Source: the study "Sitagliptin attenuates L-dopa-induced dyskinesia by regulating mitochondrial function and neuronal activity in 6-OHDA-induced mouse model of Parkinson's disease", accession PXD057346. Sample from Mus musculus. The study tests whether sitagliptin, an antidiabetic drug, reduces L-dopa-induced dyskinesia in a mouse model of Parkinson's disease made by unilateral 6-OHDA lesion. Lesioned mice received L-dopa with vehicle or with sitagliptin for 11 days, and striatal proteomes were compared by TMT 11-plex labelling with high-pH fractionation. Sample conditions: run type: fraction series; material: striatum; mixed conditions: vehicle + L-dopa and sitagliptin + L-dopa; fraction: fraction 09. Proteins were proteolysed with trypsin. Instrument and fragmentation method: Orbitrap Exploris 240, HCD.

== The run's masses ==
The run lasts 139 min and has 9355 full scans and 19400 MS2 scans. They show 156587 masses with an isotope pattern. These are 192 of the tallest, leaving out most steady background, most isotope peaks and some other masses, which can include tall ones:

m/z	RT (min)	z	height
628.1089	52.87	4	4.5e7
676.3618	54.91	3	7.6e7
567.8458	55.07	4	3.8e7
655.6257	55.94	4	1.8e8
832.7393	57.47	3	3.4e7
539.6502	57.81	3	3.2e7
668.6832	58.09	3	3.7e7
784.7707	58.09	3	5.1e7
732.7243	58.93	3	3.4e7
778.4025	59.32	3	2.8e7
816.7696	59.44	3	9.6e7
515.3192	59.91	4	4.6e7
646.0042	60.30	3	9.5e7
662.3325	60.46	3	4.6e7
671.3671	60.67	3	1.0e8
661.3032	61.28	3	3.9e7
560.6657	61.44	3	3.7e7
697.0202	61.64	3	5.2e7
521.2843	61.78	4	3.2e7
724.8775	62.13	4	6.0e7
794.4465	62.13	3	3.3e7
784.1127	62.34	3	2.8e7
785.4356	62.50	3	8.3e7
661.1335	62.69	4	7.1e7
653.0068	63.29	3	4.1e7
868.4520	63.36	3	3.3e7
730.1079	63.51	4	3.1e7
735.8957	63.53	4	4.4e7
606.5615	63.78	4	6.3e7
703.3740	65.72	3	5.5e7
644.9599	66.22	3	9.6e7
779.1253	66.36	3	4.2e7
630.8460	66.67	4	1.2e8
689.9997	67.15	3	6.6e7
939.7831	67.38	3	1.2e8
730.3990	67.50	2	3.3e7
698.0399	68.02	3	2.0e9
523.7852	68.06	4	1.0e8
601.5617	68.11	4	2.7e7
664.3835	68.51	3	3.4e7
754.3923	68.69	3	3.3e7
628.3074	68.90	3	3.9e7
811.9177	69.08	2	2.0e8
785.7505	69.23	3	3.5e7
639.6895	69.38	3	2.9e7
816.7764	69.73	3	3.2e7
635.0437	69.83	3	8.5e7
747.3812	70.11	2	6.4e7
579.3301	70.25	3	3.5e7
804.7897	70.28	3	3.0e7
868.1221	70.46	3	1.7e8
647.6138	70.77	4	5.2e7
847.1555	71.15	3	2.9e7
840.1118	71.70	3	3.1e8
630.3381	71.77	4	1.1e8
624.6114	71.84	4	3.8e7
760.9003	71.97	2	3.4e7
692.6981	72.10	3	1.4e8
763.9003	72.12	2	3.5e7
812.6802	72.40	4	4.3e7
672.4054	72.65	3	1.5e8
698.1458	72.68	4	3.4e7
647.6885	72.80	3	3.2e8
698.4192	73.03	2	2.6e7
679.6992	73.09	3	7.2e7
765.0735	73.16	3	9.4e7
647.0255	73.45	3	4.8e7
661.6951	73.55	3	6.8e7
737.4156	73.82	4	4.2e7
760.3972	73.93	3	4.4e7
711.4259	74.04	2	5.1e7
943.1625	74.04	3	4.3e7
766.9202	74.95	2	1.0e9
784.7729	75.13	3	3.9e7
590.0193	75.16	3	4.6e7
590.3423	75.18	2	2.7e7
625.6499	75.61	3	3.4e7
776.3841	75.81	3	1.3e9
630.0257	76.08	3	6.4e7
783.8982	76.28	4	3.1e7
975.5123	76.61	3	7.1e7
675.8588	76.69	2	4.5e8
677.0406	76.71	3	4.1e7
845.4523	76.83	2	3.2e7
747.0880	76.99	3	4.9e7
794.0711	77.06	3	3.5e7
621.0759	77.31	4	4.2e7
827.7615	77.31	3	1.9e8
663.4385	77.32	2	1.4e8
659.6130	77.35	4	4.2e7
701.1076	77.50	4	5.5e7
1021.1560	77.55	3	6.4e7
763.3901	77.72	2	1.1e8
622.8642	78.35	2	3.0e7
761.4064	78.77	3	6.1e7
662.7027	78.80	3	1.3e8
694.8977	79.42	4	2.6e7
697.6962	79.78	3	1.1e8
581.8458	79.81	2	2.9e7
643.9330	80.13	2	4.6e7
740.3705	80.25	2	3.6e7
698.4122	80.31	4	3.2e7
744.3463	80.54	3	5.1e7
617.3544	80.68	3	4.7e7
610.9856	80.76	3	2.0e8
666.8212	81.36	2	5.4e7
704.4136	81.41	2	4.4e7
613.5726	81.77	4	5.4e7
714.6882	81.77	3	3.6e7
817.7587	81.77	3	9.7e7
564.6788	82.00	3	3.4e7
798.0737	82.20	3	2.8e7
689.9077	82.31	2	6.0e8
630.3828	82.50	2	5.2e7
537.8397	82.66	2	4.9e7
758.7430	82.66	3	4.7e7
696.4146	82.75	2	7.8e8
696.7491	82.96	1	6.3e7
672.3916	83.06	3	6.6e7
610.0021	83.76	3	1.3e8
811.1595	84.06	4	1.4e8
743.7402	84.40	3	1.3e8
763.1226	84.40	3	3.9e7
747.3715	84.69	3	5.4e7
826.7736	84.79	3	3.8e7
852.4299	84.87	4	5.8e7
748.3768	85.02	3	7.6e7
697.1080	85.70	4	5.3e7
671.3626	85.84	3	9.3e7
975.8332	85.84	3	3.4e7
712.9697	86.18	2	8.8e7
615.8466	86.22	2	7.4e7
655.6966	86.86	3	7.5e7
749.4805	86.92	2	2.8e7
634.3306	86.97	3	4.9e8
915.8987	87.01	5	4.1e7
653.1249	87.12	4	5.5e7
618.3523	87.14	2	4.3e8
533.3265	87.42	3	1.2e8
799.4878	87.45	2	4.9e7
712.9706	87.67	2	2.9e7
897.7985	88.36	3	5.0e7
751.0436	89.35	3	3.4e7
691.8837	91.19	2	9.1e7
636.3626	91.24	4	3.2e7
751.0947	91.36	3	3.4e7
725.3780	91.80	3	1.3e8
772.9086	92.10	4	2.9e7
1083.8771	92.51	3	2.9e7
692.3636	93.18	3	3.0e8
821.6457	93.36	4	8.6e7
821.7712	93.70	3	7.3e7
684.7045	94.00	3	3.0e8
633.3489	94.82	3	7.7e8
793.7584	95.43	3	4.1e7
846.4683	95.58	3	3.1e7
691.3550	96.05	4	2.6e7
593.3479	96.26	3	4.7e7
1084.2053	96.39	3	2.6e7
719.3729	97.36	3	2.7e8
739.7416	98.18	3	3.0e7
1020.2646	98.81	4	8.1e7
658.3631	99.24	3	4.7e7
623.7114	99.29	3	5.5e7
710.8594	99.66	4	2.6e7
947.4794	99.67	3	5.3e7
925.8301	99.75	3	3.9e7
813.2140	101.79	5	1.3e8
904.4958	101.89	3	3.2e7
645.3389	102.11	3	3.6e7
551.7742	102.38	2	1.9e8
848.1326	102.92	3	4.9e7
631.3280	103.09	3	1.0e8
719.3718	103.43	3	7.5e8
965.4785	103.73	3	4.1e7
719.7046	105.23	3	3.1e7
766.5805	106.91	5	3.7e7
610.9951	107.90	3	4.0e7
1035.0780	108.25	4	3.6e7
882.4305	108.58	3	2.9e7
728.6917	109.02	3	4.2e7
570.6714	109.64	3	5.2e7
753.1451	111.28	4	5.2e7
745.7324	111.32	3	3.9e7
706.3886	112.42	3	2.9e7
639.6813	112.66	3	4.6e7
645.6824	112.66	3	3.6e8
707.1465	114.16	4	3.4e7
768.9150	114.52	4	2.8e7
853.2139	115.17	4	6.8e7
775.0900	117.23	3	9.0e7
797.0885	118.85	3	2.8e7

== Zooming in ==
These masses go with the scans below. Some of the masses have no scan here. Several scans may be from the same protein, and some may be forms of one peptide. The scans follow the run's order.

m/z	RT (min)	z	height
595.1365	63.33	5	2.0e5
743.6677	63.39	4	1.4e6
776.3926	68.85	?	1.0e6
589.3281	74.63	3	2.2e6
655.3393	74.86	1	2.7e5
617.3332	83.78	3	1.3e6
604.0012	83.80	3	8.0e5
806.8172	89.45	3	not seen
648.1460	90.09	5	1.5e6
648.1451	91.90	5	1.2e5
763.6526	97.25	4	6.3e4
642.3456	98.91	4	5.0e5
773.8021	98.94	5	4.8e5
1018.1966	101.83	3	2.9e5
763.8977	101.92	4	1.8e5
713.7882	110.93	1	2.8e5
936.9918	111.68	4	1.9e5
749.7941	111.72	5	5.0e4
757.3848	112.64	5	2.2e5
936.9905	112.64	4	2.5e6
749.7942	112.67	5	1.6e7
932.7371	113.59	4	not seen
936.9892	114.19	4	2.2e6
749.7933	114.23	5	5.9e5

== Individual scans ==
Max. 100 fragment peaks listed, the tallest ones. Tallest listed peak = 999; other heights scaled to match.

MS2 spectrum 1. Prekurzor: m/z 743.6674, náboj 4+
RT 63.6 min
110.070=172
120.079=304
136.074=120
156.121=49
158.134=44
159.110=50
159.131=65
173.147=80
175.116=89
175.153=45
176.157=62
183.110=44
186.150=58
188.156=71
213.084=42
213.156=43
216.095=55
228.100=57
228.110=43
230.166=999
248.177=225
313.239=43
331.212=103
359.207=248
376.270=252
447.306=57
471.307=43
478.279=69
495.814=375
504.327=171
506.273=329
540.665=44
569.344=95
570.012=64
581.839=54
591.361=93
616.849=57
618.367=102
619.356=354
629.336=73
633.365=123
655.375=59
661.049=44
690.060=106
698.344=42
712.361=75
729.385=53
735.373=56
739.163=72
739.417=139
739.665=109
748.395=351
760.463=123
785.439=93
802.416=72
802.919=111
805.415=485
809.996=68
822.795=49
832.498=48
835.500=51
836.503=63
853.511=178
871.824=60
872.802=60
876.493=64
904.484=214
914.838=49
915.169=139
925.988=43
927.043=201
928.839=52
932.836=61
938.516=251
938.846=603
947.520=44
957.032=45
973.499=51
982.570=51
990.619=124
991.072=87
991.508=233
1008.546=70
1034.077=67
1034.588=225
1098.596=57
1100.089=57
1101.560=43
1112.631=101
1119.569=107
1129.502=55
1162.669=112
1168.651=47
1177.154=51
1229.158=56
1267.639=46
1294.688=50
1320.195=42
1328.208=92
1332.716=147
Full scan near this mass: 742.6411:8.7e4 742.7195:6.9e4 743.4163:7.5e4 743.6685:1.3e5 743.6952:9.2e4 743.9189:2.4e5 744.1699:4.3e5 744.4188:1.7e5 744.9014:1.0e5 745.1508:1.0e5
Possible identities:
1) [+229.1629]-EFIEGVSQFSVK[+229.1629]GDK[+229.1629]EQK[+229.1629], probability 99%
Protein: Calcineurin subunit B type 1 (Ppp3r1, Q63810)
Fragment matches: 376.270 y1, 504.327 y2, 633.365 y3, 990.619 y4, 495.814 y4(2+), 1162.669 y6, 581.839 y6(2+), 760.463 y7(2+), 809.996 y8(2+), 853.511 y9(2+), 569.344 y9(3+), 927.043 y10(2+), 618.367 y10(3+), 991.072 y11(2+), 661.049 y11(3+), 1034.588 y12(2+), 690.060 y12(3+), 1112.631 y14(2+), 1177.154 y15(2+), 822.795 y16(3+), 871.824 y17(3+), 359.207 b1, 506.273 b2, 619.356 b3, 748.395 b4, 805.415 b5, 904.484 b6, 991.508 b7, 1119.569 b8, 973.499 b7-H2O, 1101.560 b8-H2O, 331.212 a1, 478.279 a2, 591.361 a3, 876.493 a6, 739.163 parent-H2O(4+), 739.417 parent-NH3(4+), 216.095 int. SQ, 120.079 imm. F, 230.166 cleaved tag, 739.665 parent-NH3(4+) M+1

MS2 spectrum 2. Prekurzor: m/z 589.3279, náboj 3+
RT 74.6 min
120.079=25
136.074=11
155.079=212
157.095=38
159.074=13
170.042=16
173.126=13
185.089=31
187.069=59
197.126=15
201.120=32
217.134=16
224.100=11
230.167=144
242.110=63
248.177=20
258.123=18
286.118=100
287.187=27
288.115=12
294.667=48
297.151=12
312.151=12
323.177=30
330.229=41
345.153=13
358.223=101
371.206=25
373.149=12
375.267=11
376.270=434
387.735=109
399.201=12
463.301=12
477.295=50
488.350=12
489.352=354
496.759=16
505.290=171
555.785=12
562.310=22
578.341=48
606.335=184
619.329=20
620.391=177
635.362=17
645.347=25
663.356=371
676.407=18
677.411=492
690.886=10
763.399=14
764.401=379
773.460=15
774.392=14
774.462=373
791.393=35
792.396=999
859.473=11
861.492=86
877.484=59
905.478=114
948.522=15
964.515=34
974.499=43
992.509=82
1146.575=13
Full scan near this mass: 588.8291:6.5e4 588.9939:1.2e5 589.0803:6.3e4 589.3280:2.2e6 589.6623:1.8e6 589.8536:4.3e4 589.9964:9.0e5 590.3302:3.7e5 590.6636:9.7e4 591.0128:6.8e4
Possible identities:
1) [+229.1629]-GAFTGEISPGMIK[+229.1629], probability 99%
Protein: Triosephosphate isomerase (Tpi1, P17751)
Fragment matches: 376.270 y1, 489.352 y2, 620.391 y3, 677.411 y4, 774.462 y5, 387.735 y5(2+), 861.492 y6, 287.187 b1, 358.223 b2, 505.290 b3, 606.335 b4, 663.356 b5, 792.396 b6, 905.478 b7, 992.509 b8, 1146.575 b10, 645.347 b5-H2O, 774.392 b6-H2O, 974.499 b8-H2O, 330.229 a2, 477.295 a3, 578.341 a4, 635.362 a5, 764.401 a6, 877.484 a7, 964.515 a8, 155.079 int. PG, 157.095 int. SP-CO, 159.074 int. TG, 173.126 int. IS-CO, 185.089 int. SP, 187.069 int. GE, 201.120 int. IS, 224.100 int. SPG-H2O, 242.110 int. SPG, 286.118 int. PGM, 288.115 int. TGE, 373.149 int. SPGM, 399.201 int. PGMI, 120.079 imm. F, 230.167 cleaved tag

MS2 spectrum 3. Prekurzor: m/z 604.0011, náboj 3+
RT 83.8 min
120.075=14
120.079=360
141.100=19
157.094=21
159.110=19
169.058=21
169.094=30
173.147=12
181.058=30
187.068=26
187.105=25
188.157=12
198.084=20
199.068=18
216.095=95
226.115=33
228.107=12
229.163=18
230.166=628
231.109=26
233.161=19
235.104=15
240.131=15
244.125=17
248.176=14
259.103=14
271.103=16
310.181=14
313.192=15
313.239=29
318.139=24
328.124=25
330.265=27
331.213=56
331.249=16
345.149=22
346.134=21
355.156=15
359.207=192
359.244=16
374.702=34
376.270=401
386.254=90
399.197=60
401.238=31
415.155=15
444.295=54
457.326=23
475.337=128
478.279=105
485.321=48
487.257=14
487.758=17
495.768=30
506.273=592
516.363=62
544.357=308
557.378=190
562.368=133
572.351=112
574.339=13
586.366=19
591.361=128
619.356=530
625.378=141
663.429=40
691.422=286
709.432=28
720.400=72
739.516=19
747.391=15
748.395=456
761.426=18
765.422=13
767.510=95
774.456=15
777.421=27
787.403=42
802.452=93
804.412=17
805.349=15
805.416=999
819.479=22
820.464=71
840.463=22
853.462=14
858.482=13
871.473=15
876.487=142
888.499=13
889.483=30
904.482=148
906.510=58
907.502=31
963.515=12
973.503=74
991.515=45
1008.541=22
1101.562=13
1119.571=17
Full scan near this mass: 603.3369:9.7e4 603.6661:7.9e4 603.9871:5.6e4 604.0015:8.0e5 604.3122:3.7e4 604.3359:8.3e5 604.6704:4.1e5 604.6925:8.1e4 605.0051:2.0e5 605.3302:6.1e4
Compared with scan 1, the neutral mass is about 1161.66 Da lighter. Shared peaks include that scan's b2, b3, b4, b5, b6, b7, b8 and y1.
Possible identities:
1) [+229.1629]-EFIEGVSQFS[-18.0106]VK[+229.1629], probability 75%
2) [+229.1629]-EFIEGVS[-18.0106]QFSVK[+229.1629], probability 5%
3) anything else, probability 20%
Protein: Calcineurin subunit B type 1 (Ppp3r1, Q63810)
Fragment matches, taking the likeliest candidate: 376.270 y1, 475.337 y2, 544.357 y3, 691.422 y4, 819.479 y5, 906.510 y6, 359.207 b1, 506.273 b2, 619.356 b3, 748.395 b4, 805.416 b5, 904.482 b6, 991.515 b7, 1119.571 b8, 359.244 y1-NH3, 457.326 y2-H2O, 802.452 y5-NH3, 401.238 y5-H2O(2+), 888.499 y6-H2O, 889.483 y6-NH3, 787.403 b5-H2O, 973.503 b7-H2O, 1101.562 b8-H2O, 331.213 a1, 478.279 a2, 591.361 a3, 720.400 a4, 777.421 a5, 876.487 a6, 963.515 a7, 141.100 int. S[-18.0106]V-CO, 157.094 int. GV, 159.110 int. VS-CO, 169.058 int. EG-H2O, 169.094 int. S[-18.0106]V, 187.068 int. EG, 187.105 int. VS, 198.084 int. SQ-H2O, 216.095 int. SQ, 226.115 int. GVS-H2O, 244.125 int. GVS, 345.149 int. QFS[-18.0106], 120.079 imm. F, 230.166 cleaved tag

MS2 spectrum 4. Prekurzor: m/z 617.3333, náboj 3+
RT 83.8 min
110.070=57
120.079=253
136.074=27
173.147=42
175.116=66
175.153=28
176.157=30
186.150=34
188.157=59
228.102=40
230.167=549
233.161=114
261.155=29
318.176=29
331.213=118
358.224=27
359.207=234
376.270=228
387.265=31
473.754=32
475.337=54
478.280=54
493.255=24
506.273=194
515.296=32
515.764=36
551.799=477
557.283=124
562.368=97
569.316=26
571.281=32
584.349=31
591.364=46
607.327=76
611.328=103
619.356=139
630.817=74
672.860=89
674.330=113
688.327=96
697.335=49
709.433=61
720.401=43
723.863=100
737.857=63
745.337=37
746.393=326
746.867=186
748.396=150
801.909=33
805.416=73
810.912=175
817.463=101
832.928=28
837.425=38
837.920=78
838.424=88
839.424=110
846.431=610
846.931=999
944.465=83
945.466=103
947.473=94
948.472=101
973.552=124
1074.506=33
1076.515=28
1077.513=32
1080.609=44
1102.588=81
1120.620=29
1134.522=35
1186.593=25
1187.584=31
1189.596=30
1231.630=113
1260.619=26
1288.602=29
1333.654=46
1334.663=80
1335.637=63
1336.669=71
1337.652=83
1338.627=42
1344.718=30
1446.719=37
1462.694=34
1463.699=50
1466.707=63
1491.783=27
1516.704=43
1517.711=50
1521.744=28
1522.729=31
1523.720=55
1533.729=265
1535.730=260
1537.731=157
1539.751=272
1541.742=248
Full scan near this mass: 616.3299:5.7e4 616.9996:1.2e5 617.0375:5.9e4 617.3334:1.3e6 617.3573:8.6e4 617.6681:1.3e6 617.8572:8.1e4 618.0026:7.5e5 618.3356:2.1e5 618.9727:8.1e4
Possible identities: unassigned

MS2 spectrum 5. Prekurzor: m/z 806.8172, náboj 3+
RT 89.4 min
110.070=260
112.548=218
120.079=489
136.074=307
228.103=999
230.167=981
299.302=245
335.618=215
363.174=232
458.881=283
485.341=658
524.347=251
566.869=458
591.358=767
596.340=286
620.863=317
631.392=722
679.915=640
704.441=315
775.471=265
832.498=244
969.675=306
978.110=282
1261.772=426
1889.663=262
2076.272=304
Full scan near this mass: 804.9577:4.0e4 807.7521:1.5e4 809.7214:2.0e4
Possible identities:
1) [+229.1629]-K[+229.1629]VVLAYEPVWAIGTGK[+229.1629], probability 90%
Protein: Triosephosphate isomerase (Tpi1, P17751)
Fragment matches: 591.358 y4, 704.441 y5, 775.471 y6, 969.675 b5, 485.341 b5(2+), 566.869 b6(2+), 1261.772 b7, 631.392 b7(2+), 679.915 b8(2+), 136.074 imm. Y, 230.167 cleaved tag

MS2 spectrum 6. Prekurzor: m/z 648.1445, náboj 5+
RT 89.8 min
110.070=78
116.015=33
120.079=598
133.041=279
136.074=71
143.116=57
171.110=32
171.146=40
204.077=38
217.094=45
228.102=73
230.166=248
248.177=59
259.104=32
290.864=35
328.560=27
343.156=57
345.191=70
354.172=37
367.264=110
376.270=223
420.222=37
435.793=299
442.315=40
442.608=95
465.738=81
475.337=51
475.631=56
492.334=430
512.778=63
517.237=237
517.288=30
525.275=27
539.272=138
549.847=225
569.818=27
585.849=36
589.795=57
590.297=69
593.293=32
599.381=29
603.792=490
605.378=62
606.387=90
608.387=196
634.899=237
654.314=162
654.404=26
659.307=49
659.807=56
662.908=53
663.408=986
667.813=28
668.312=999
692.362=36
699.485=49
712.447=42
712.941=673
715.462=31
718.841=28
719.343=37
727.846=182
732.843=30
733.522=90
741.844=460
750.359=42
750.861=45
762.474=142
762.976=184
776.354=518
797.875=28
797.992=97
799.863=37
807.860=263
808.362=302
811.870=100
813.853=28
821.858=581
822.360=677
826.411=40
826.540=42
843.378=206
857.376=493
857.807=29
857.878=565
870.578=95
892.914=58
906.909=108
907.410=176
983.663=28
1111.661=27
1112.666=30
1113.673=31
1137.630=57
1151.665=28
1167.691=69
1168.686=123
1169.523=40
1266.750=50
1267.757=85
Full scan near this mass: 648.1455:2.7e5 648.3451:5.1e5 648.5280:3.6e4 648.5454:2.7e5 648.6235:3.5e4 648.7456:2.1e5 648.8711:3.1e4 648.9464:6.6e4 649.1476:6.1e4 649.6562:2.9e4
Possible identities:
1) [+229.1629]-DGDGRISFEEFC[+57.0215]AVVGGLDIHK[+229.1629]K[+229.1629], probability 99%
Protein: Calcineurin subunit B type 1 (Ppp3r1, Q63810)
Fragment matches: 376.270 y1, 733.522 y2, 367.264 y2(2+), 870.578 y3, 435.793 y3(2+), 290.864 y3(3+), 983.663 y4, 492.334 y4(2+), 328.560 y4(3+), 549.847 y5(2+), 606.387 y6(2+), 634.899 y7(2+), 663.408 y8(2+), 442.608 y8(3+), 712.941 y9(2+), 475.631 y9(3+), 762.474 y10(2+), 797.992 y11(2+), 345.191 b1, 517.237 b3, 465.738 b7(2+), 539.272 b8(2+), 603.792 b9(2+), 668.312 b10(2+), 741.844 b11(2+), 821.858 b12(2+), 857.376 b13(2+), 906.909 b14(2+), 654.404 y8-H2O(2+), 826.411 b6-NH3, 659.307 b10-H2O(2+), 732.843 b11-H2O(2+), 143.116 int. AV-CO, 171.110 int. AV, 343.156 int. GGLD, 110.070 imm. H, 120.079 imm. F, 133.041 imm. C(cam), 230.166 cleaved tag, 659.807 b10-H2O(2+) M+1, 762.976 y10(2+) M+1, 822.360 b12(2+) M+1, 857.878 b13(2+) M+1, 907.410 b14(2+) M+1

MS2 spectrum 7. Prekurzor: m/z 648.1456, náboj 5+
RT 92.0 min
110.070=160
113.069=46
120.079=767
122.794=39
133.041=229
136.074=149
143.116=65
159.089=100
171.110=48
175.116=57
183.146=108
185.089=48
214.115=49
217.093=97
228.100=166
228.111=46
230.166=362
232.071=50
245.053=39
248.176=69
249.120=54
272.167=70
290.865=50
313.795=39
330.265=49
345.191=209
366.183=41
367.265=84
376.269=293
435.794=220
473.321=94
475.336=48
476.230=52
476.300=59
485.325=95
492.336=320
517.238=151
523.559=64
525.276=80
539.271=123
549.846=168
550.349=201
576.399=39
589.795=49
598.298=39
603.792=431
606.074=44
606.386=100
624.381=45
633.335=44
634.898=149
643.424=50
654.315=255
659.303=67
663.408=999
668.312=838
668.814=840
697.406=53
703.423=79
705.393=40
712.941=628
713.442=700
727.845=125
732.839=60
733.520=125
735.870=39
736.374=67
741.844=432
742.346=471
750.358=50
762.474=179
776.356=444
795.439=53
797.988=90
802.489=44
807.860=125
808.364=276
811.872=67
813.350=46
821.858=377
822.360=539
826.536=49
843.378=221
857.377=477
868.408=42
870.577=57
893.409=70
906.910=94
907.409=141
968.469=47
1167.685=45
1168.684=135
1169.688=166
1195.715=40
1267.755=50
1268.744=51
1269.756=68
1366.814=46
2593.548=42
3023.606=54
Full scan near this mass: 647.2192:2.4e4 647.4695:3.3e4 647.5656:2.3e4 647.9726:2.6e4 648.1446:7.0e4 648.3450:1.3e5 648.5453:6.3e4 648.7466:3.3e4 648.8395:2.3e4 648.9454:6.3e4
Same precursor as scan 6, but 2 min later. The peaks in common include scan 6's y4(2+), y5(2+), y6(2+), y7(2+), y8(2+), y9(2+), y10(2+) and y11(2+).
Possible identities:
1) [+229.1629]-DGDGRISFEEFC[+57.0215]AVVGGLDIHK[+229.1629]K[+229.1629], probability 99%
Protein: Calcineurin subunit B type 1 (Ppp3r1, Q63810)
Fragment matches: 376.269 y1, 733.520 y2, 367.265 y2(2+), 870.577 y3, 435.794 y3(2+), 290.865 y3(3+), 492.336 y4(2+), 549.846 y5(2+), 606.386 y6(2+), 634.898 y7(2+), 663.408 y8(2+), 712.941 y9(2+), 762.474 y10(2+), 797.988 y11(2+), 345.191 b1, 517.238 b3, 539.271 b8(2+), 603.792 b9(2+), 668.312 b10(2+), 741.844 b11(2+), 821.858 b12(2+), 857.377 b13(2+), 906.910 b14(2+), 659.303 b10-H2O(2+), 732.839 b11-H2O(2+), 813.350 b12-NH3(2+), 143.116 int. AV-CO, 171.110 int. AV, 214.115 int. VGG, 232.071 int. C[+57.0215]A, 110.070 imm. H, 120.079 imm. F, 133.041 imm. C(cam), 230.166 cleaved tag, 550.349 y5(2+) M+1, 668.814 b10(2+) M+1, 713.442 y9(2+) M+1, 742.346 b11(2+) M+1, 822.360 b12(2+) M+1, 907.409 b14(2+) M+1

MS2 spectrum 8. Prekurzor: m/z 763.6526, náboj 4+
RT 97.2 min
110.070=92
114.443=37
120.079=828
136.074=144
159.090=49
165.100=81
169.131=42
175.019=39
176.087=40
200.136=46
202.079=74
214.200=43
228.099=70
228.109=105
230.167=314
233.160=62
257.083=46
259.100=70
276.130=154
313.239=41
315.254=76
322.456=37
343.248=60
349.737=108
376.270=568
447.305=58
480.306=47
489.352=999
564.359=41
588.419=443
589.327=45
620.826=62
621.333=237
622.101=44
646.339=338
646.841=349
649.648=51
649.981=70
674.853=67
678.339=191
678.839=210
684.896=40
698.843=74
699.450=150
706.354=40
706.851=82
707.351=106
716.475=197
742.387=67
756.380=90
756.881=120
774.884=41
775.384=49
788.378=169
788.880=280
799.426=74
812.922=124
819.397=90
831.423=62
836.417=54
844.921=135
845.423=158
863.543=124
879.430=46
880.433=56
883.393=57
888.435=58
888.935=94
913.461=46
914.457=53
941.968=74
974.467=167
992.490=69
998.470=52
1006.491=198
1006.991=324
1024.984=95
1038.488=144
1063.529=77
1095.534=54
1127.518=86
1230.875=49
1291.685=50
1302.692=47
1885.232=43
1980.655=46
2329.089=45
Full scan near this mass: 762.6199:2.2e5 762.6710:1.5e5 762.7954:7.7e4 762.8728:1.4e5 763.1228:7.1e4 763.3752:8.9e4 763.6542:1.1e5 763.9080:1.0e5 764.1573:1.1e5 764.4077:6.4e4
Possible identities:
1) [+229.1629]-IYDM[+15.9949]DK[+229.1629]DGYISNGELFQVLK[+229.1629], probability 99%
Protein: Calcineurin subunit B type 1 (Ppp3r1, Q63810)
Fragment matches: 376.270 y1, 489.352 y2, 588.419 y3, 716.475 y4, 863.543 y5, 343.248 b1, 621.333 b3, 883.393 b5, 620.826 b6(2+), 678.339 b7(2+), 706.851 b8(2+), 788.378 b9(2+), 844.921 b10(2+), 888.435 b11(2+), 1038.488 b14(2+), 699.450 y4-NH3, 480.306 y6-NH3(2+), 819.397 b5-CH4SO, 879.430 b11-H2O(2+), 315.254 a1, 202.079 int. SN, 259.100 int. SNG, 276.130 int. FQ, 120.079 imm. F, 136.074 imm. Y, 230.167 cleaved tag, 678.839 b7(2+) M+1, 707.351 b8(2+) M+1, 788.880 b9(2+) M+1, 845.423 b10(2+) M+1, 888.935 b11(2+) M+1

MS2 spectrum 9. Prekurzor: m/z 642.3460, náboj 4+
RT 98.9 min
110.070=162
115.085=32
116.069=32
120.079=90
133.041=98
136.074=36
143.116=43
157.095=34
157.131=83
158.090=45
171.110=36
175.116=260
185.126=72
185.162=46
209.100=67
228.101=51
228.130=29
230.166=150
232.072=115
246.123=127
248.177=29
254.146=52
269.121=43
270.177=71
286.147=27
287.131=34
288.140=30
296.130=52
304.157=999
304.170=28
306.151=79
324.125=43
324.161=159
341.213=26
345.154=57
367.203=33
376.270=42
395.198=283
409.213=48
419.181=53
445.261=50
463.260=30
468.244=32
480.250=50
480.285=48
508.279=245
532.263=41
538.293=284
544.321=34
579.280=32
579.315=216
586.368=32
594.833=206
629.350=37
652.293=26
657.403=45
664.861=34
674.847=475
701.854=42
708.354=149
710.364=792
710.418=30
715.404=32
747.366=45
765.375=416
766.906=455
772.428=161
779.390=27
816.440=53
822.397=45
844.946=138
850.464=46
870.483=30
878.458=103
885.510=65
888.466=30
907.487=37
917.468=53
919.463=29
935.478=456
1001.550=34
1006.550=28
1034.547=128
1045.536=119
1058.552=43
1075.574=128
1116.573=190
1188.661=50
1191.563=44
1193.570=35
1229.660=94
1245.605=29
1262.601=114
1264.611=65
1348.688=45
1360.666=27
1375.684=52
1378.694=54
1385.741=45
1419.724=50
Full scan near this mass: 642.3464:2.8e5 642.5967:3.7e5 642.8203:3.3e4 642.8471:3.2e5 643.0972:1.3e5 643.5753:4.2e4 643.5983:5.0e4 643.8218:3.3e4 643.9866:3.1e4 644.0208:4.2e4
Possible identities:
1) VSHALAEGLGVIAC[+57.0215]IGEK[+229.1629]LDER, probability 99%
Protein: Triosephosphate isomerase (Tpi1, P17751)
Fragment matches: 175.116 y1, 304.157 y2, 419.181 y3, 532.263 y4, 445.261 y5(2+), 1075.574 y7, 538.293 y7(2+), 1188.661 y8, 594.833 y8(2+), 1348.688 y9, 674.847 y9(2+), 1419.724 y10, 710.364 y10(2+), 766.906 y11(2+), 816.440 y12(2+), 844.946 y13(2+), 324.161 b3, 395.198 b4, 508.279 b5, 579.315 b6, 708.354 b7, 765.375 b8, 878.458 b9, 935.478 b10, 468.244 b10(2+), 1034.547 b11, 1378.694 b14, 158.090 y1-NH3, 286.147 y2-H2O, 287.131 y2-NH3, 1058.552 y7-NH3, 701.854 y10-NH3(2+), 306.151 b3-H2O, 747.366 b8-H2O, 917.468 b10-H2O, 367.203 a4, 480.285 a5, 850.464 a9, 907.487 a10, 1006.550 a11, 143.116 int. GL-CO, 157.095 int. GV, 157.131 int. AL-CO, 171.110 int. GL, 185.126 int. AL, 209.100 int. HA, 228.130 int. GLG, 232.072 int. AC[+57.0215], 270.177 int. LGV, 296.130 int. SHA, 341.213 int. GVIA, 345.154 int. IAC[+57.0215], 409.213 int. SHAL, 544.321 int. GEK[+229.1629], 586.368 int. K[+229.1629]LD, 657.403 int. IGEK[+229.1629], 715.404 int. EK[+229.1629]LD, 110.070 imm. H, 133.041 imm. C(cam), 230.166 cleaved tag

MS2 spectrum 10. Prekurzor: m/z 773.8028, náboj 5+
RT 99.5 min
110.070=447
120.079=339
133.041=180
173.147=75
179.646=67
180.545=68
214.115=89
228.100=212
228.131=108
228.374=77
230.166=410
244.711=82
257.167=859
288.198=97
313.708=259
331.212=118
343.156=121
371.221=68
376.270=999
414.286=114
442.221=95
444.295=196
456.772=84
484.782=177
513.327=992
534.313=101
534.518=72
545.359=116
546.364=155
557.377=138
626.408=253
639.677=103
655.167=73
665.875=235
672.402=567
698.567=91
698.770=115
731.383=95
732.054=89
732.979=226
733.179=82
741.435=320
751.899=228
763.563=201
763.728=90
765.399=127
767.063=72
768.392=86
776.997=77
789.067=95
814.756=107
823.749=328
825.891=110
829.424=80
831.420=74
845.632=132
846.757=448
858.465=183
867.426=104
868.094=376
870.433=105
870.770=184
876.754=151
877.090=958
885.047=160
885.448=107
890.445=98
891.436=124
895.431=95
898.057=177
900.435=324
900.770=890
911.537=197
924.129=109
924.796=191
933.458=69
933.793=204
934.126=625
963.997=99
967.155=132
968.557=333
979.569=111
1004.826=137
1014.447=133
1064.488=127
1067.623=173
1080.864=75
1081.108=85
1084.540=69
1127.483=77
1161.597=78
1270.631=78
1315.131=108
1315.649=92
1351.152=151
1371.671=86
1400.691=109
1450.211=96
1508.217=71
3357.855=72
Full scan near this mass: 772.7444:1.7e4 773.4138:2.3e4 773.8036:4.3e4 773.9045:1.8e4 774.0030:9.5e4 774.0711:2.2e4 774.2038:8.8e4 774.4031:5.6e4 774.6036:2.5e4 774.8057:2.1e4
Possible identities:
1) [+229.1629]-TIIN[+0.9840]ADK[+229.1629]DGDGRISFEEFC[+57.0215]AVVGGLDIHK[+229.1629], probability 99%
Protein: Calcineurin subunit B type 1 (Ppp3r1, Q63810)
Fragment matches: 376.270 y1, 513.327 y2, 257.167 y2(2+), 626.408 y3, 313.708 y3(2+), 741.435 y4, 371.221 y4(2+), 911.537 y6, 968.557 y7, 484.782 y7(2+), 1067.623 y8, 534.313 y8(2+), 331.212 b1, 444.295 b2, 557.377 b3, 672.402 b4, 858.465 b6, 665.875 b8(2+), 751.899 b10(2+), 731.383 b16(3+), 876.754 b19(3+), 900.435 b20(3+), 933.458 b21(3+), 214.115 int. VGG, 228.131 int. GGL, 343.156 int. GGLD, 110.070 imm. H, 120.079 imm. F, 133.041 imm. C(cam), 230.166 cleaved tag, 900.770 b20(3+) M+1, 933.793 b21(3+) M+1, 934.126 b21(3+) M+2

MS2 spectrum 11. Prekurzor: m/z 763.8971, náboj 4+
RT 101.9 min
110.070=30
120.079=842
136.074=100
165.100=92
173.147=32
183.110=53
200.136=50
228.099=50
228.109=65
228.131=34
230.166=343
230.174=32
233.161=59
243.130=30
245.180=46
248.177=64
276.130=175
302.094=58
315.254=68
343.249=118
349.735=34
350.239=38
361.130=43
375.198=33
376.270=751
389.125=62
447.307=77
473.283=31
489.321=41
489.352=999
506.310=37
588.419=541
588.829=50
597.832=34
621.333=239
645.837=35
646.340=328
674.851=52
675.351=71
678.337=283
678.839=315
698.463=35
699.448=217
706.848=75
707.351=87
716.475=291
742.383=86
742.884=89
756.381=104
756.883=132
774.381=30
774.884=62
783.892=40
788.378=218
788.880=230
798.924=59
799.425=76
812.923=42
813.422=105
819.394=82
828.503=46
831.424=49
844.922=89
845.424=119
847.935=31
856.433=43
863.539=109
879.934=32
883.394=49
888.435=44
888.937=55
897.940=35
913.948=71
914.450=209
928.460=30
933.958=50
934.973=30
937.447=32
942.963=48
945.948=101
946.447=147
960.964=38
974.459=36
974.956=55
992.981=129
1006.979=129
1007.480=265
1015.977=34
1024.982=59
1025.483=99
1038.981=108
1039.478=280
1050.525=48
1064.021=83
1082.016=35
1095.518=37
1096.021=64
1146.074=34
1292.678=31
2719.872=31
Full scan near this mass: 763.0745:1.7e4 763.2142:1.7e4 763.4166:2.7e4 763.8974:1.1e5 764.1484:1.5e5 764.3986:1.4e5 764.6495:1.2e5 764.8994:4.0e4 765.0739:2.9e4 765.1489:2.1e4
Against scan 8, this peptide measures about 0.98 Da heavier. Shared peaks include scan 8's b9(2+), b10(2+), b11(2+), y1, y2, y3, y4 and y5. Moved by the same mass, divided by the ion's charge: scan 8's b14(2+) to 1038.981.
Possible identities:
1) [+229.1629]-IYDM[+15.9949]DK[+229.1629]DGYISN[+0.9840]GELFQVLK[+229.1629], probability 98%
Protein: Calcineurin subunit B type 1 (Ppp3r1, Q63810)
Fragment matches: 376.270 y1, 489.352 y2, 245.180 y2(2+), 588.419 y3, 716.475 y4, 863.539 y5, 343.249 b1, 506.310 b2, 621.333 b3, 883.394 b5, 678.337 b7(2+), 706.848 b8(2+), 788.378 b9(2+), 844.922 b10(2+), 888.435 b11(2+), 945.948 b12(2+), 974.459 b13(2+), 1038.981 b14(2+), 1095.518 b15(2+), 698.463 y4-H2O, 699.448 y4-NH3, 819.394 b5-CH4SO, 315.254 a1, 200.136 int. QV-CO, 228.131 int. QV, 243.130 int. EL, 276.130 int. FQ, 302.094 int. N[+0.9840]GE, 375.198 int. FQV, 389.125 int. SN[+0.9840]GE, 473.283 int. DK[+229.1629], 120.079 imm. F, 136.074 imm. Y, 230.166 cleaved tag, 678.839 b7(2+) M+1, 707.351 b8(2+) M+1, 788.880 b9(2+) M+1, 845.424 b10(2+) M+1, 888.937 b11(2+) M+1, 946.447 b12(2+) M+1, 974.956 b13(2+) M+1, 1096.021 b15(2+) M+1

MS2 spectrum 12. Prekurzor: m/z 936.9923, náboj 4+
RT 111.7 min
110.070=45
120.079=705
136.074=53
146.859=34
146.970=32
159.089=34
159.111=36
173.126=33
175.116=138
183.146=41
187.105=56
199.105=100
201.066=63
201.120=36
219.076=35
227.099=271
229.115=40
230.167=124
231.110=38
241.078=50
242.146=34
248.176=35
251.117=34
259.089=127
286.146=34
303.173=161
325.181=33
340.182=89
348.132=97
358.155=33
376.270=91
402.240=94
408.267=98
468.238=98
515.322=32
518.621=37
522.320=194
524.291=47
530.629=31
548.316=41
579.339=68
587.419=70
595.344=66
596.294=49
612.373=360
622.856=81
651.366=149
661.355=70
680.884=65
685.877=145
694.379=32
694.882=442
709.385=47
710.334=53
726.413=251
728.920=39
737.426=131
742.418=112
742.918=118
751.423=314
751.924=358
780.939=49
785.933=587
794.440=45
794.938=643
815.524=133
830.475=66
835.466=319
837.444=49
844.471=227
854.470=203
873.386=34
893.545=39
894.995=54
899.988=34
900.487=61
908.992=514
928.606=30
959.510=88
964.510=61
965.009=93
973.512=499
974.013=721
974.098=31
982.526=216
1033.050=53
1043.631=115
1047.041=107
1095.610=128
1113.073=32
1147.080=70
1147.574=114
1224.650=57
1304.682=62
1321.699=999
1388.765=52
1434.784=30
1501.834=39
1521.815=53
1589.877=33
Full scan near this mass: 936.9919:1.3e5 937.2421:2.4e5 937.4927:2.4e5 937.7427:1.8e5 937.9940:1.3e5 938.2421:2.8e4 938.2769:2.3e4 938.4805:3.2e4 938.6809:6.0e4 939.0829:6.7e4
Possible identities:
1) [+229.1629]-K[+229.1629]LDLDNSGSLSVEEFMSLPELQQNPLVQR, probability 99%
Protein: Calcineurin subunit B type 1 (Ppp3r1, Q63810)
Fragment matches: 175.116 y1, 303.173 y2, 402.240 y3, 515.322 y4, 612.373 y5, 726.413 y6, 854.470 y7, 982.526 y8, 1095.610 y9, 1224.650 y10, 1321.699 y11, 661.355 y11(2+), 1434.784 y12, 1521.815 y13, 587.419 b1, 815.524 b3, 408.267 b3(2+), 928.606 b4, 1043.631 b5, 522.320 b5(2+), 579.339 b6(2+), 622.856 b7(2+), 651.366 b8(2+), 1388.765 b9, 694.882 b9(2+), 1501.834 b10, 751.423 b10(2+), 794.938 b11(2+), 844.471 b12(2+), 908.992 b13(2+), 973.512 b14(2+), 1047.041 b15(2+), 286.146 y2-NH3, 595.344 y5-NH3, 709.385 y6-NH3, 837.444 y7-NH3, 1304.682 y11-NH3, 685.877 b9-H2O(2+), 742.418 b10-H2O(2+), 785.933 b11-H2O(2+), 835.466 b12-H2O(2+), 899.988 b13-H2O(2+), 900.487 b13-NH3(2+), 964.510 b14-H2O(2+), 1147.080 b17-H2O(2+), 1147.574 b17-NH3(2+), 159.111 int. SV-CO, 173.126 int. SL-CO, 187.105 int. SV, 199.105 int. PE-CO, 201.066 int. MS-H2O, 201.120 int. SL, 219.076 int. MS, 227.099 int. PE, 229.115 int. LD, 241.078 int. EE-H2O, 242.146 int. LQ, 259.089 int. EE, 325.181 int. NPL, 340.182 int. LPE, 358.155 int. VEE, 468.238 int. PELQ, 596.294 int. PELQQ, 710.334 int. PELQQN, 120.079 imm. F, 230.167 cleaved tag, 742.918 b10-H2O(2+) M+1, 751.924 b10(2+) M+1, 965.009 b14-H2O(2+) M+1, 974.013 b14(2+) M+1

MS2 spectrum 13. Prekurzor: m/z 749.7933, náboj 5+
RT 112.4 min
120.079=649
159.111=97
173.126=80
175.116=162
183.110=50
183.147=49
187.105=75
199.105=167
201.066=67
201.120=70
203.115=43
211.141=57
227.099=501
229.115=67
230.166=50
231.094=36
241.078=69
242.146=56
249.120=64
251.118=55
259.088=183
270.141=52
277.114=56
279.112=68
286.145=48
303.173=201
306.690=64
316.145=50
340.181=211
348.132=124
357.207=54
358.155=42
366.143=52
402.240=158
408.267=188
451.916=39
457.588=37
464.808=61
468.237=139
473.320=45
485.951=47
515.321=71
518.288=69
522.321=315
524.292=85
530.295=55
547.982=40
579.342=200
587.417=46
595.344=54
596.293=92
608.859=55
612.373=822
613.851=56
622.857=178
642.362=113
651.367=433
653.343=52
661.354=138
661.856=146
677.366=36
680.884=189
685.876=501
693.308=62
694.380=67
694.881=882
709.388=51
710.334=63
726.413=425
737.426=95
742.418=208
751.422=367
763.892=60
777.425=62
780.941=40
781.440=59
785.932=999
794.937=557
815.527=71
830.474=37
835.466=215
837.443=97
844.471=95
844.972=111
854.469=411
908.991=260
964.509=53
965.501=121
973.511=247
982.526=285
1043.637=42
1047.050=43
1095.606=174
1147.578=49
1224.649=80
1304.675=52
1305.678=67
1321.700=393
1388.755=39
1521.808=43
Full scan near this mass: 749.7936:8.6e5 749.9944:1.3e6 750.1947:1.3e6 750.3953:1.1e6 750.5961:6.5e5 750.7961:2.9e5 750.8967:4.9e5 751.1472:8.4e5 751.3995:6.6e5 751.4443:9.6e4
Same neutral mass as scan 12, at another charge. The peaks in common include that scan's y6, y7, y8, y9, y10, y11, y11(2+) and y13.
Possible identities:
1) [+229.1629]-K[+229.1629]LDLDNSGSLSVEEFMSLPELQQNPLVQR, probability 99%
Protein: Calcineurin subunit B type 1 (Ppp3r1, Q63810)
Fragment matches: 175.116 y1, 303.173 y2, 402.240 y3, 515.321 y4, 612.373 y5, 306.690 y5(2+), 726.413 y6, 854.469 y7, 982.526 y8, 1095.606 y9, 1224.649 y10, 1321.700 y11, 661.354 y11(2+), 1521.808 y13, 587.417 b1, 815.527 b3, 408.267 b3(2+), 464.808 b4(2+), 1043.637 b5, 522.321 b5(2+), 579.342 b6(2+), 622.857 b7(2+), 651.367 b8(2+), 1388.755 b9, 694.881 b9(2+), 751.422 b10(2+), 794.937 b11(2+), 844.471 b12(2+), 908.991 b13(2+), 973.511 b14(2+), 1047.050 b15(2+), 286.145 y2-NH3, 595.344 y5-NH3, 709.388 y6-NH3, 837.443 y7-NH3, 965.501 y8-NH3, 1304.675 y11-NH3, 613.851 b7-H2O(2+), 642.362 b8-H2O(2+), 685.876 b9-H2O(2+), 742.418 b10-H2O(2+), 785.932 b11-H2O(2+), 835.466 b12-H2O(2+), 964.509 b14-H2O(2+), 159.111 int. SV-CO, 173.126 int. SL-CO, 183.110 int. SL-H2O, 183.147 int. LP-CO, 187.105 int. SV, 199.105 int. PE-CO, 201.120 int. SL, 211.141 int. LP, 227.099 int. PE, 229.115 int. LD, 231.094 int. EE-CO, 241.078 int. EE-H2O, 242.146 int. LQ, 249.120 int. EF-CO, 251.118 int. FM-CO, 259.088 int. EE, 277.114 int. EF, 279.112 int. FM, 316.145 int. SVE, 340.181 int. LPE, 348.132 int. FMS-H2O, 358.155 int. VEE, 366.143 int. FMS, 468.237 int. PELQ, 596.293 int. PELQQ, 710.334 int. PELQQN, 120.079 imm. F, 230.166 cleaved tag, 661.856 y11(2+) M+1, 844.972 b12(2+) M+1, 1305.678 y11-NH3 M+1

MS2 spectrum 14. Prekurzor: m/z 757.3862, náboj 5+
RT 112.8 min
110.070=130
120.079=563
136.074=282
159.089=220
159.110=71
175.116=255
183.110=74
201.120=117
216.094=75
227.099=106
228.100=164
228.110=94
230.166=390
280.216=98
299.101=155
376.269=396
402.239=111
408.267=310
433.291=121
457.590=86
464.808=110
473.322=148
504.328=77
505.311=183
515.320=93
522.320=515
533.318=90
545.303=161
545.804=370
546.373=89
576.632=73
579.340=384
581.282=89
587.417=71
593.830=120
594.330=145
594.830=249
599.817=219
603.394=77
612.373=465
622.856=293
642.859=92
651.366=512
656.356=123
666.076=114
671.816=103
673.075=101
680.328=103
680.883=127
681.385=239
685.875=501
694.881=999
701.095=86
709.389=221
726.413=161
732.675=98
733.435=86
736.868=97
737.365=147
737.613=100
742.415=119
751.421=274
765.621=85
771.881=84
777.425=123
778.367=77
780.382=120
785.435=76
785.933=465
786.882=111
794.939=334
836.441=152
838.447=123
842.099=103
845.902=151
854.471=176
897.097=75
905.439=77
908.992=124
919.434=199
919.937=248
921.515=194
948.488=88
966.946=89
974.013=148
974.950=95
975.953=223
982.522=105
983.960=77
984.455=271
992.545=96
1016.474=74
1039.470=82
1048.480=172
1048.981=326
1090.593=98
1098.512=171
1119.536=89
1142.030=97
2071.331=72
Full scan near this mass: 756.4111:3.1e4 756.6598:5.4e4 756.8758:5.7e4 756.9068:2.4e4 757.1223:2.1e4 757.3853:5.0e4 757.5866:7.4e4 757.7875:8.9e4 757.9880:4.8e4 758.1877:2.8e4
Compared with scan 12, this peptide measures about 37.95 Da heavier. Shared peaks include that scan's b13(2+), y1, y3, y4, y5, y6, y7 and y8. Shifted by that mass, divided by the ion's charge: scan 12's y11(2+) to 680.328.
Possible identities:
1) [+229.1629]-K[+229.1629]LDLDNSGSLSVEEFMSLPELQQNPLVQR with a calcium ion in place of two protons (+37.947 Da); the site is not settled, probability 90%
Protein: Calcineurin subunit B type 1 (Ppp3r1, Q63810)
Fragment matches: 175.116 y1, 402.239 y3, 515.320 y4, 612.373 y5, 726.413 y6, 854.471 y7, 982.522 y8, 680.328 y11(2+), 736.868 y12(2+), 780.382 y13(2+), 845.902 y14(2+), 919.434 y15(2+), 983.960 y16(2+), 1048.480 y17(2+), 587.417 b1, 408.267 b3(2+), 464.808 b4(2+), 522.320 b5(2+), 579.340 b6(2+), 622.856 b7(2+), 651.366 b8(2+), 694.881 b9(2+), 751.421 b10(2+), 794.939 b11(2+), 908.992 b13(2+), 709.389 y6-NH3, 671.816 y11-NH3(2+), 974.950 y16-H2O(2+), 1039.470 y17-H2O(2+), 642.859 b8-NH3(2+), 685.875 b9-H2O(2+), 742.415 b10-H2O(2+), 785.933 b11-H2O(2+), 183.110 int. SL-H2O, 201.120 int. SL, 120.079 imm. F, 230.166 cleaved tag, 737.365 y12(2+) M+1, 919.937 y15(2+) M+1, 1048.981 y17(2+) M+1

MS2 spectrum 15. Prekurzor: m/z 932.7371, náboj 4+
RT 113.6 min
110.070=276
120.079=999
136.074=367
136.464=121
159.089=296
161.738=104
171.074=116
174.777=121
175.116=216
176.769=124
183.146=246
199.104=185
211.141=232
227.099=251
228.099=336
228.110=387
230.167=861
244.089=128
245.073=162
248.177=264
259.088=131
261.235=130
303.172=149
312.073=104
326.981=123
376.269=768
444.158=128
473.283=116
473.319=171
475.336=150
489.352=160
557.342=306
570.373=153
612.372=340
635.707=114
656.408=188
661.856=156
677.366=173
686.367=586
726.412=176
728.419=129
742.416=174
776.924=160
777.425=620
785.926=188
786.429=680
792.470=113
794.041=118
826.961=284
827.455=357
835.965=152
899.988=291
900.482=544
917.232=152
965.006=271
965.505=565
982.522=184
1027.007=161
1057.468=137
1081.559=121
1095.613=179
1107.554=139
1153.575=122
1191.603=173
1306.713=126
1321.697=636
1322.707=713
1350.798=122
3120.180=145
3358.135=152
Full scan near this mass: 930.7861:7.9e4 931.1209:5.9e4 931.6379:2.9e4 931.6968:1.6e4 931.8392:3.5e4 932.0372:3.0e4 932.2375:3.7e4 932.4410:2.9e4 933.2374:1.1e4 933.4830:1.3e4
Possible identities:
1) [+229.1629]-K[+229.1629]LDLDN[-17.0265]SGSLSVEEFMSLPELQQNPLVQR, probability 35%
2) anything else, probability 65%
Protein: Calcineurin subunit B type 1 (Ppp3r1, Q63810), if the peptide is right
Fragment matches: 175.116 y1, 303.172 y2, 612.372 y5, 726.412 y6, 982.522 y8, 1095.613 y9, 1321.697 y11, 686.367 b9(2+), 786.429 b11(2+), 835.965 b12(2+), 900.482 b13(2+), 965.006 b14(2+), 965.505 y8-NH3, 677.366 b9-H2O(2+), 777.425 b11-H2O(2+), 826.961 b12-H2O(2+), 827.455 b12-NH3(2+), 120.079 imm. F, 230.167 cleaved tag, 1322.707 y11 M+1

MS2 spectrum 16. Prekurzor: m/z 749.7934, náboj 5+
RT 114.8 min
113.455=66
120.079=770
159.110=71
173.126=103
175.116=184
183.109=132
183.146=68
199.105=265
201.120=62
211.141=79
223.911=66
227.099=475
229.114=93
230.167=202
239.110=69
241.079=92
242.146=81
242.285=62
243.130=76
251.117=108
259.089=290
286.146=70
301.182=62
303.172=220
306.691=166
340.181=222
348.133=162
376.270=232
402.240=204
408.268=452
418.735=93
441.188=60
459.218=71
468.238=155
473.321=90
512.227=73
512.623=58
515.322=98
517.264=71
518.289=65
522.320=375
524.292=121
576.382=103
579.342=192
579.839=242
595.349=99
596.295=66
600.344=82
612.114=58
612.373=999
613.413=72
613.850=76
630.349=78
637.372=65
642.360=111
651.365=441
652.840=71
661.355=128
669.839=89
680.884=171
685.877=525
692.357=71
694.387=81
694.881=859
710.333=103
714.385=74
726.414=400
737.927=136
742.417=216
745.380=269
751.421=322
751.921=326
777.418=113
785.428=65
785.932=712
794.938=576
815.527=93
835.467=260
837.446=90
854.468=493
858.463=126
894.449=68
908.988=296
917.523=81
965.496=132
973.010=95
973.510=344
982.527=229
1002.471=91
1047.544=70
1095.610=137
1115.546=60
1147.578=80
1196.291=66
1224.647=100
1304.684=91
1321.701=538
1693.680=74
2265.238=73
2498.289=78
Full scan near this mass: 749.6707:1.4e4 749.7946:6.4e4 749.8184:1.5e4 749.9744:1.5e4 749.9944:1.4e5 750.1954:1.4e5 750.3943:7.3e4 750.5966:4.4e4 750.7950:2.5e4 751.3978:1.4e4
Same precursor as scan 13, but 2 min later. The peaks in common include scan 13's y5(2+), y6, y7, y8, y9, y10, y11 and y11(2+).
Possible identities:
1) [+229.1629]-K[+229.1629]LDLDNSGSLSVEEFMSLPELQQNPLVQR, probability 99%
Protein: Calcineurin subunit B type 1 (Ppp3r1, Q63810)
Fragment matches: 175.116 y1, 303.172 y2, 402.240 y3, 515.322 y4, 612.373 y5, 306.691 y5(2+), 726.414 y6, 854.468 y7, 982.527 y8, 1095.610 y9, 1224.647 y10, 1321.701 y11, 661.355 y11(2+), 815.527 b3, 408.268 b3(2+), 522.320 b5(2+), 579.342 b6(2+), 651.365 b8(2+), 694.881 b9(2+), 751.421 b10(2+), 794.938 b11(2+), 908.988 b13(2+), 973.510 b14(2+), 286.146 y2-NH3, 595.349 y5-NH3, 837.446 y7-NH3, 965.496 y8-NH3, 1304.684 y11-NH3, 652.840 y11-NH3(2+), 613.850 b7-H2O(2+), 642.360 b8-H2O(2+), 685.877 b9-H2O(2+), 742.417 b10-H2O(2+), 785.932 b11-H2O(2+), 835.467 b12-H2O(2+), 173.126 int. SL-CO, 183.109 int. SL-H2O, 183.146 int. LP-CO, 199.105 int. PE-CO, 201.120 int. SL, 211.141 int. LP, 227.099 int. PE, 229.114 int. LD, 241.079 int. EE-H2O, 242.146 int. LQ, 243.130 int. EL, 259.089 int. EE, 340.181 int. LPE, 468.238 int. PELQ, 596.295 int. PELQQ, 710.333 int. PELQQN, 120.079 imm. F, 230.167 cleaved tag, 579.839 b6(2+) M+1, 751.921 b10(2+) M+1

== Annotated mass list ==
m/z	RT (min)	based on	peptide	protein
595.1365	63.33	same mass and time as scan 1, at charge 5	[+229.1629]-EFIEGVSQFSVK[+229.1629]GDK[+229.1629]EQK[+229.1629]	Ppp3r1
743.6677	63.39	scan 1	[+229.1629]-EFIEGVSQFSVK[+229.1629]GDK[+229.1629]EQK[+229.1629]	Ppp3r1
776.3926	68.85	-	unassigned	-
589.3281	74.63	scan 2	[+229.1629]-GAFTGEISPGMIK[+229.1629]	Tpi1
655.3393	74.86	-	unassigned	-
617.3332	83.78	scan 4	unassigned	-
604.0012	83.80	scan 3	[+229.1629]-EFIEGVSQFS[-18.0106]VK[+229.1629] (site uncertain)	Ppp3r1
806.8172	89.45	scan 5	[+229.1629]-K[+229.1629]VVLAYEPVWAIGTGK[+229.1629]	Tpi1
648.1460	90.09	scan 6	[+229.1629]-DGDGRISFEEFC[+57.0215]AVVGGLDIHK[+229.1629]K[+229.1629]	Ppp3r1
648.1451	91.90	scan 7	[+229.1629]-DGDGRISFEEFC[+57.0215]AVVGGLDIHK[+229.1629]K[+229.1629]	Ppp3r1
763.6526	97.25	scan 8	[+229.1629]-IYDM[+15.9949]DK[+229.1629]DGYISNGELFQVLK[+229.1629]	Ppp3r1
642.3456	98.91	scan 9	VSHALAEGLGVIAC[+57.0215]IGEK[+229.1629]LDER	Tpi1
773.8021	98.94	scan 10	[+229.1629]-TIIN[+0.9840]ADK[+229.1629]DGDGRISFEEFC[+57.0215]AVVGGLDIHK[+229.1629]	Ppp3r1
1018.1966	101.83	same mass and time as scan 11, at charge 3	[+229.1629]-IYDM[+15.9949]DK[+229.1629]DGYISN[+0.9840]GELFQVLK[+229.1629]	Ppp3r1
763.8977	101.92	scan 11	[+229.1629]-IYDM[+15.9949]DK[+229.1629]DGYISN[+0.9840]GELFQVLK[+229.1629]	Ppp3r1
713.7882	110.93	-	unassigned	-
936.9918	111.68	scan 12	[+229.1629]-K[+229.1629]LDLDNSGSLSVEEFMSLPELQQNPLVQR	Ppp3r1
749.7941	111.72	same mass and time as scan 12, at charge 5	[+229.1629]-K[+229.1629]LDLDNSGSLSVEEFMSLPELQQNPLVQR	Ppp3r1
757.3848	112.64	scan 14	[+229.1629]-K[+229.1629]LDLDNSGSLSVEEFMSLPELQQNPLVQR plus a calcium ion in place of two protons (+37.947 Da), site not determined	Ppp3r1
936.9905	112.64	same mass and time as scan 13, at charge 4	[+229.1629]-K[+229.1629]LDLDNSGSLSVEEFMSLPELQQNPLVQR	Ppp3r1
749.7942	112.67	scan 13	[+229.1629]-K[+229.1629]LDLDNSGSLSVEEFMSLPELQQNPLVQR	Ppp3r1
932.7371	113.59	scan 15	[+229.1629]-K[+229.1629]LDLDN[-17.0265]SGSLSVEEFMSLPELQQNPLVQR (only a guess)	Ppp3r1, if the peptide is right
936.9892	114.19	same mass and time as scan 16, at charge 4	[+229.1629]-K[+229.1629]LDLDNSGSLSVEEFMSLPELQQNPLVQR	Ppp3r1
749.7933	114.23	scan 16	[+229.1629]-K[+229.1629]LDLDNSGSLSVEEFMSLPELQQNPLVQR	Ppp3r1

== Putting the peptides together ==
- Scans 1, 3, 6, 7, 8, 10, 11, 12, 13, 14 and 16: 6 peptides of Calcineurin subunit B type 1 (Ppp3r1, Q63810). These scans cover residues 29-57, 74-91, 98-117 and 136-165 of its 170 residues. Scan 15 may belong here too.
- Scans 2, 5 and 9: 3 peptides of Triosephosphate isomerase (Tpi1, P17751). These scans cover residues 73-85, 114-135 and 160-175 of its 249 residues.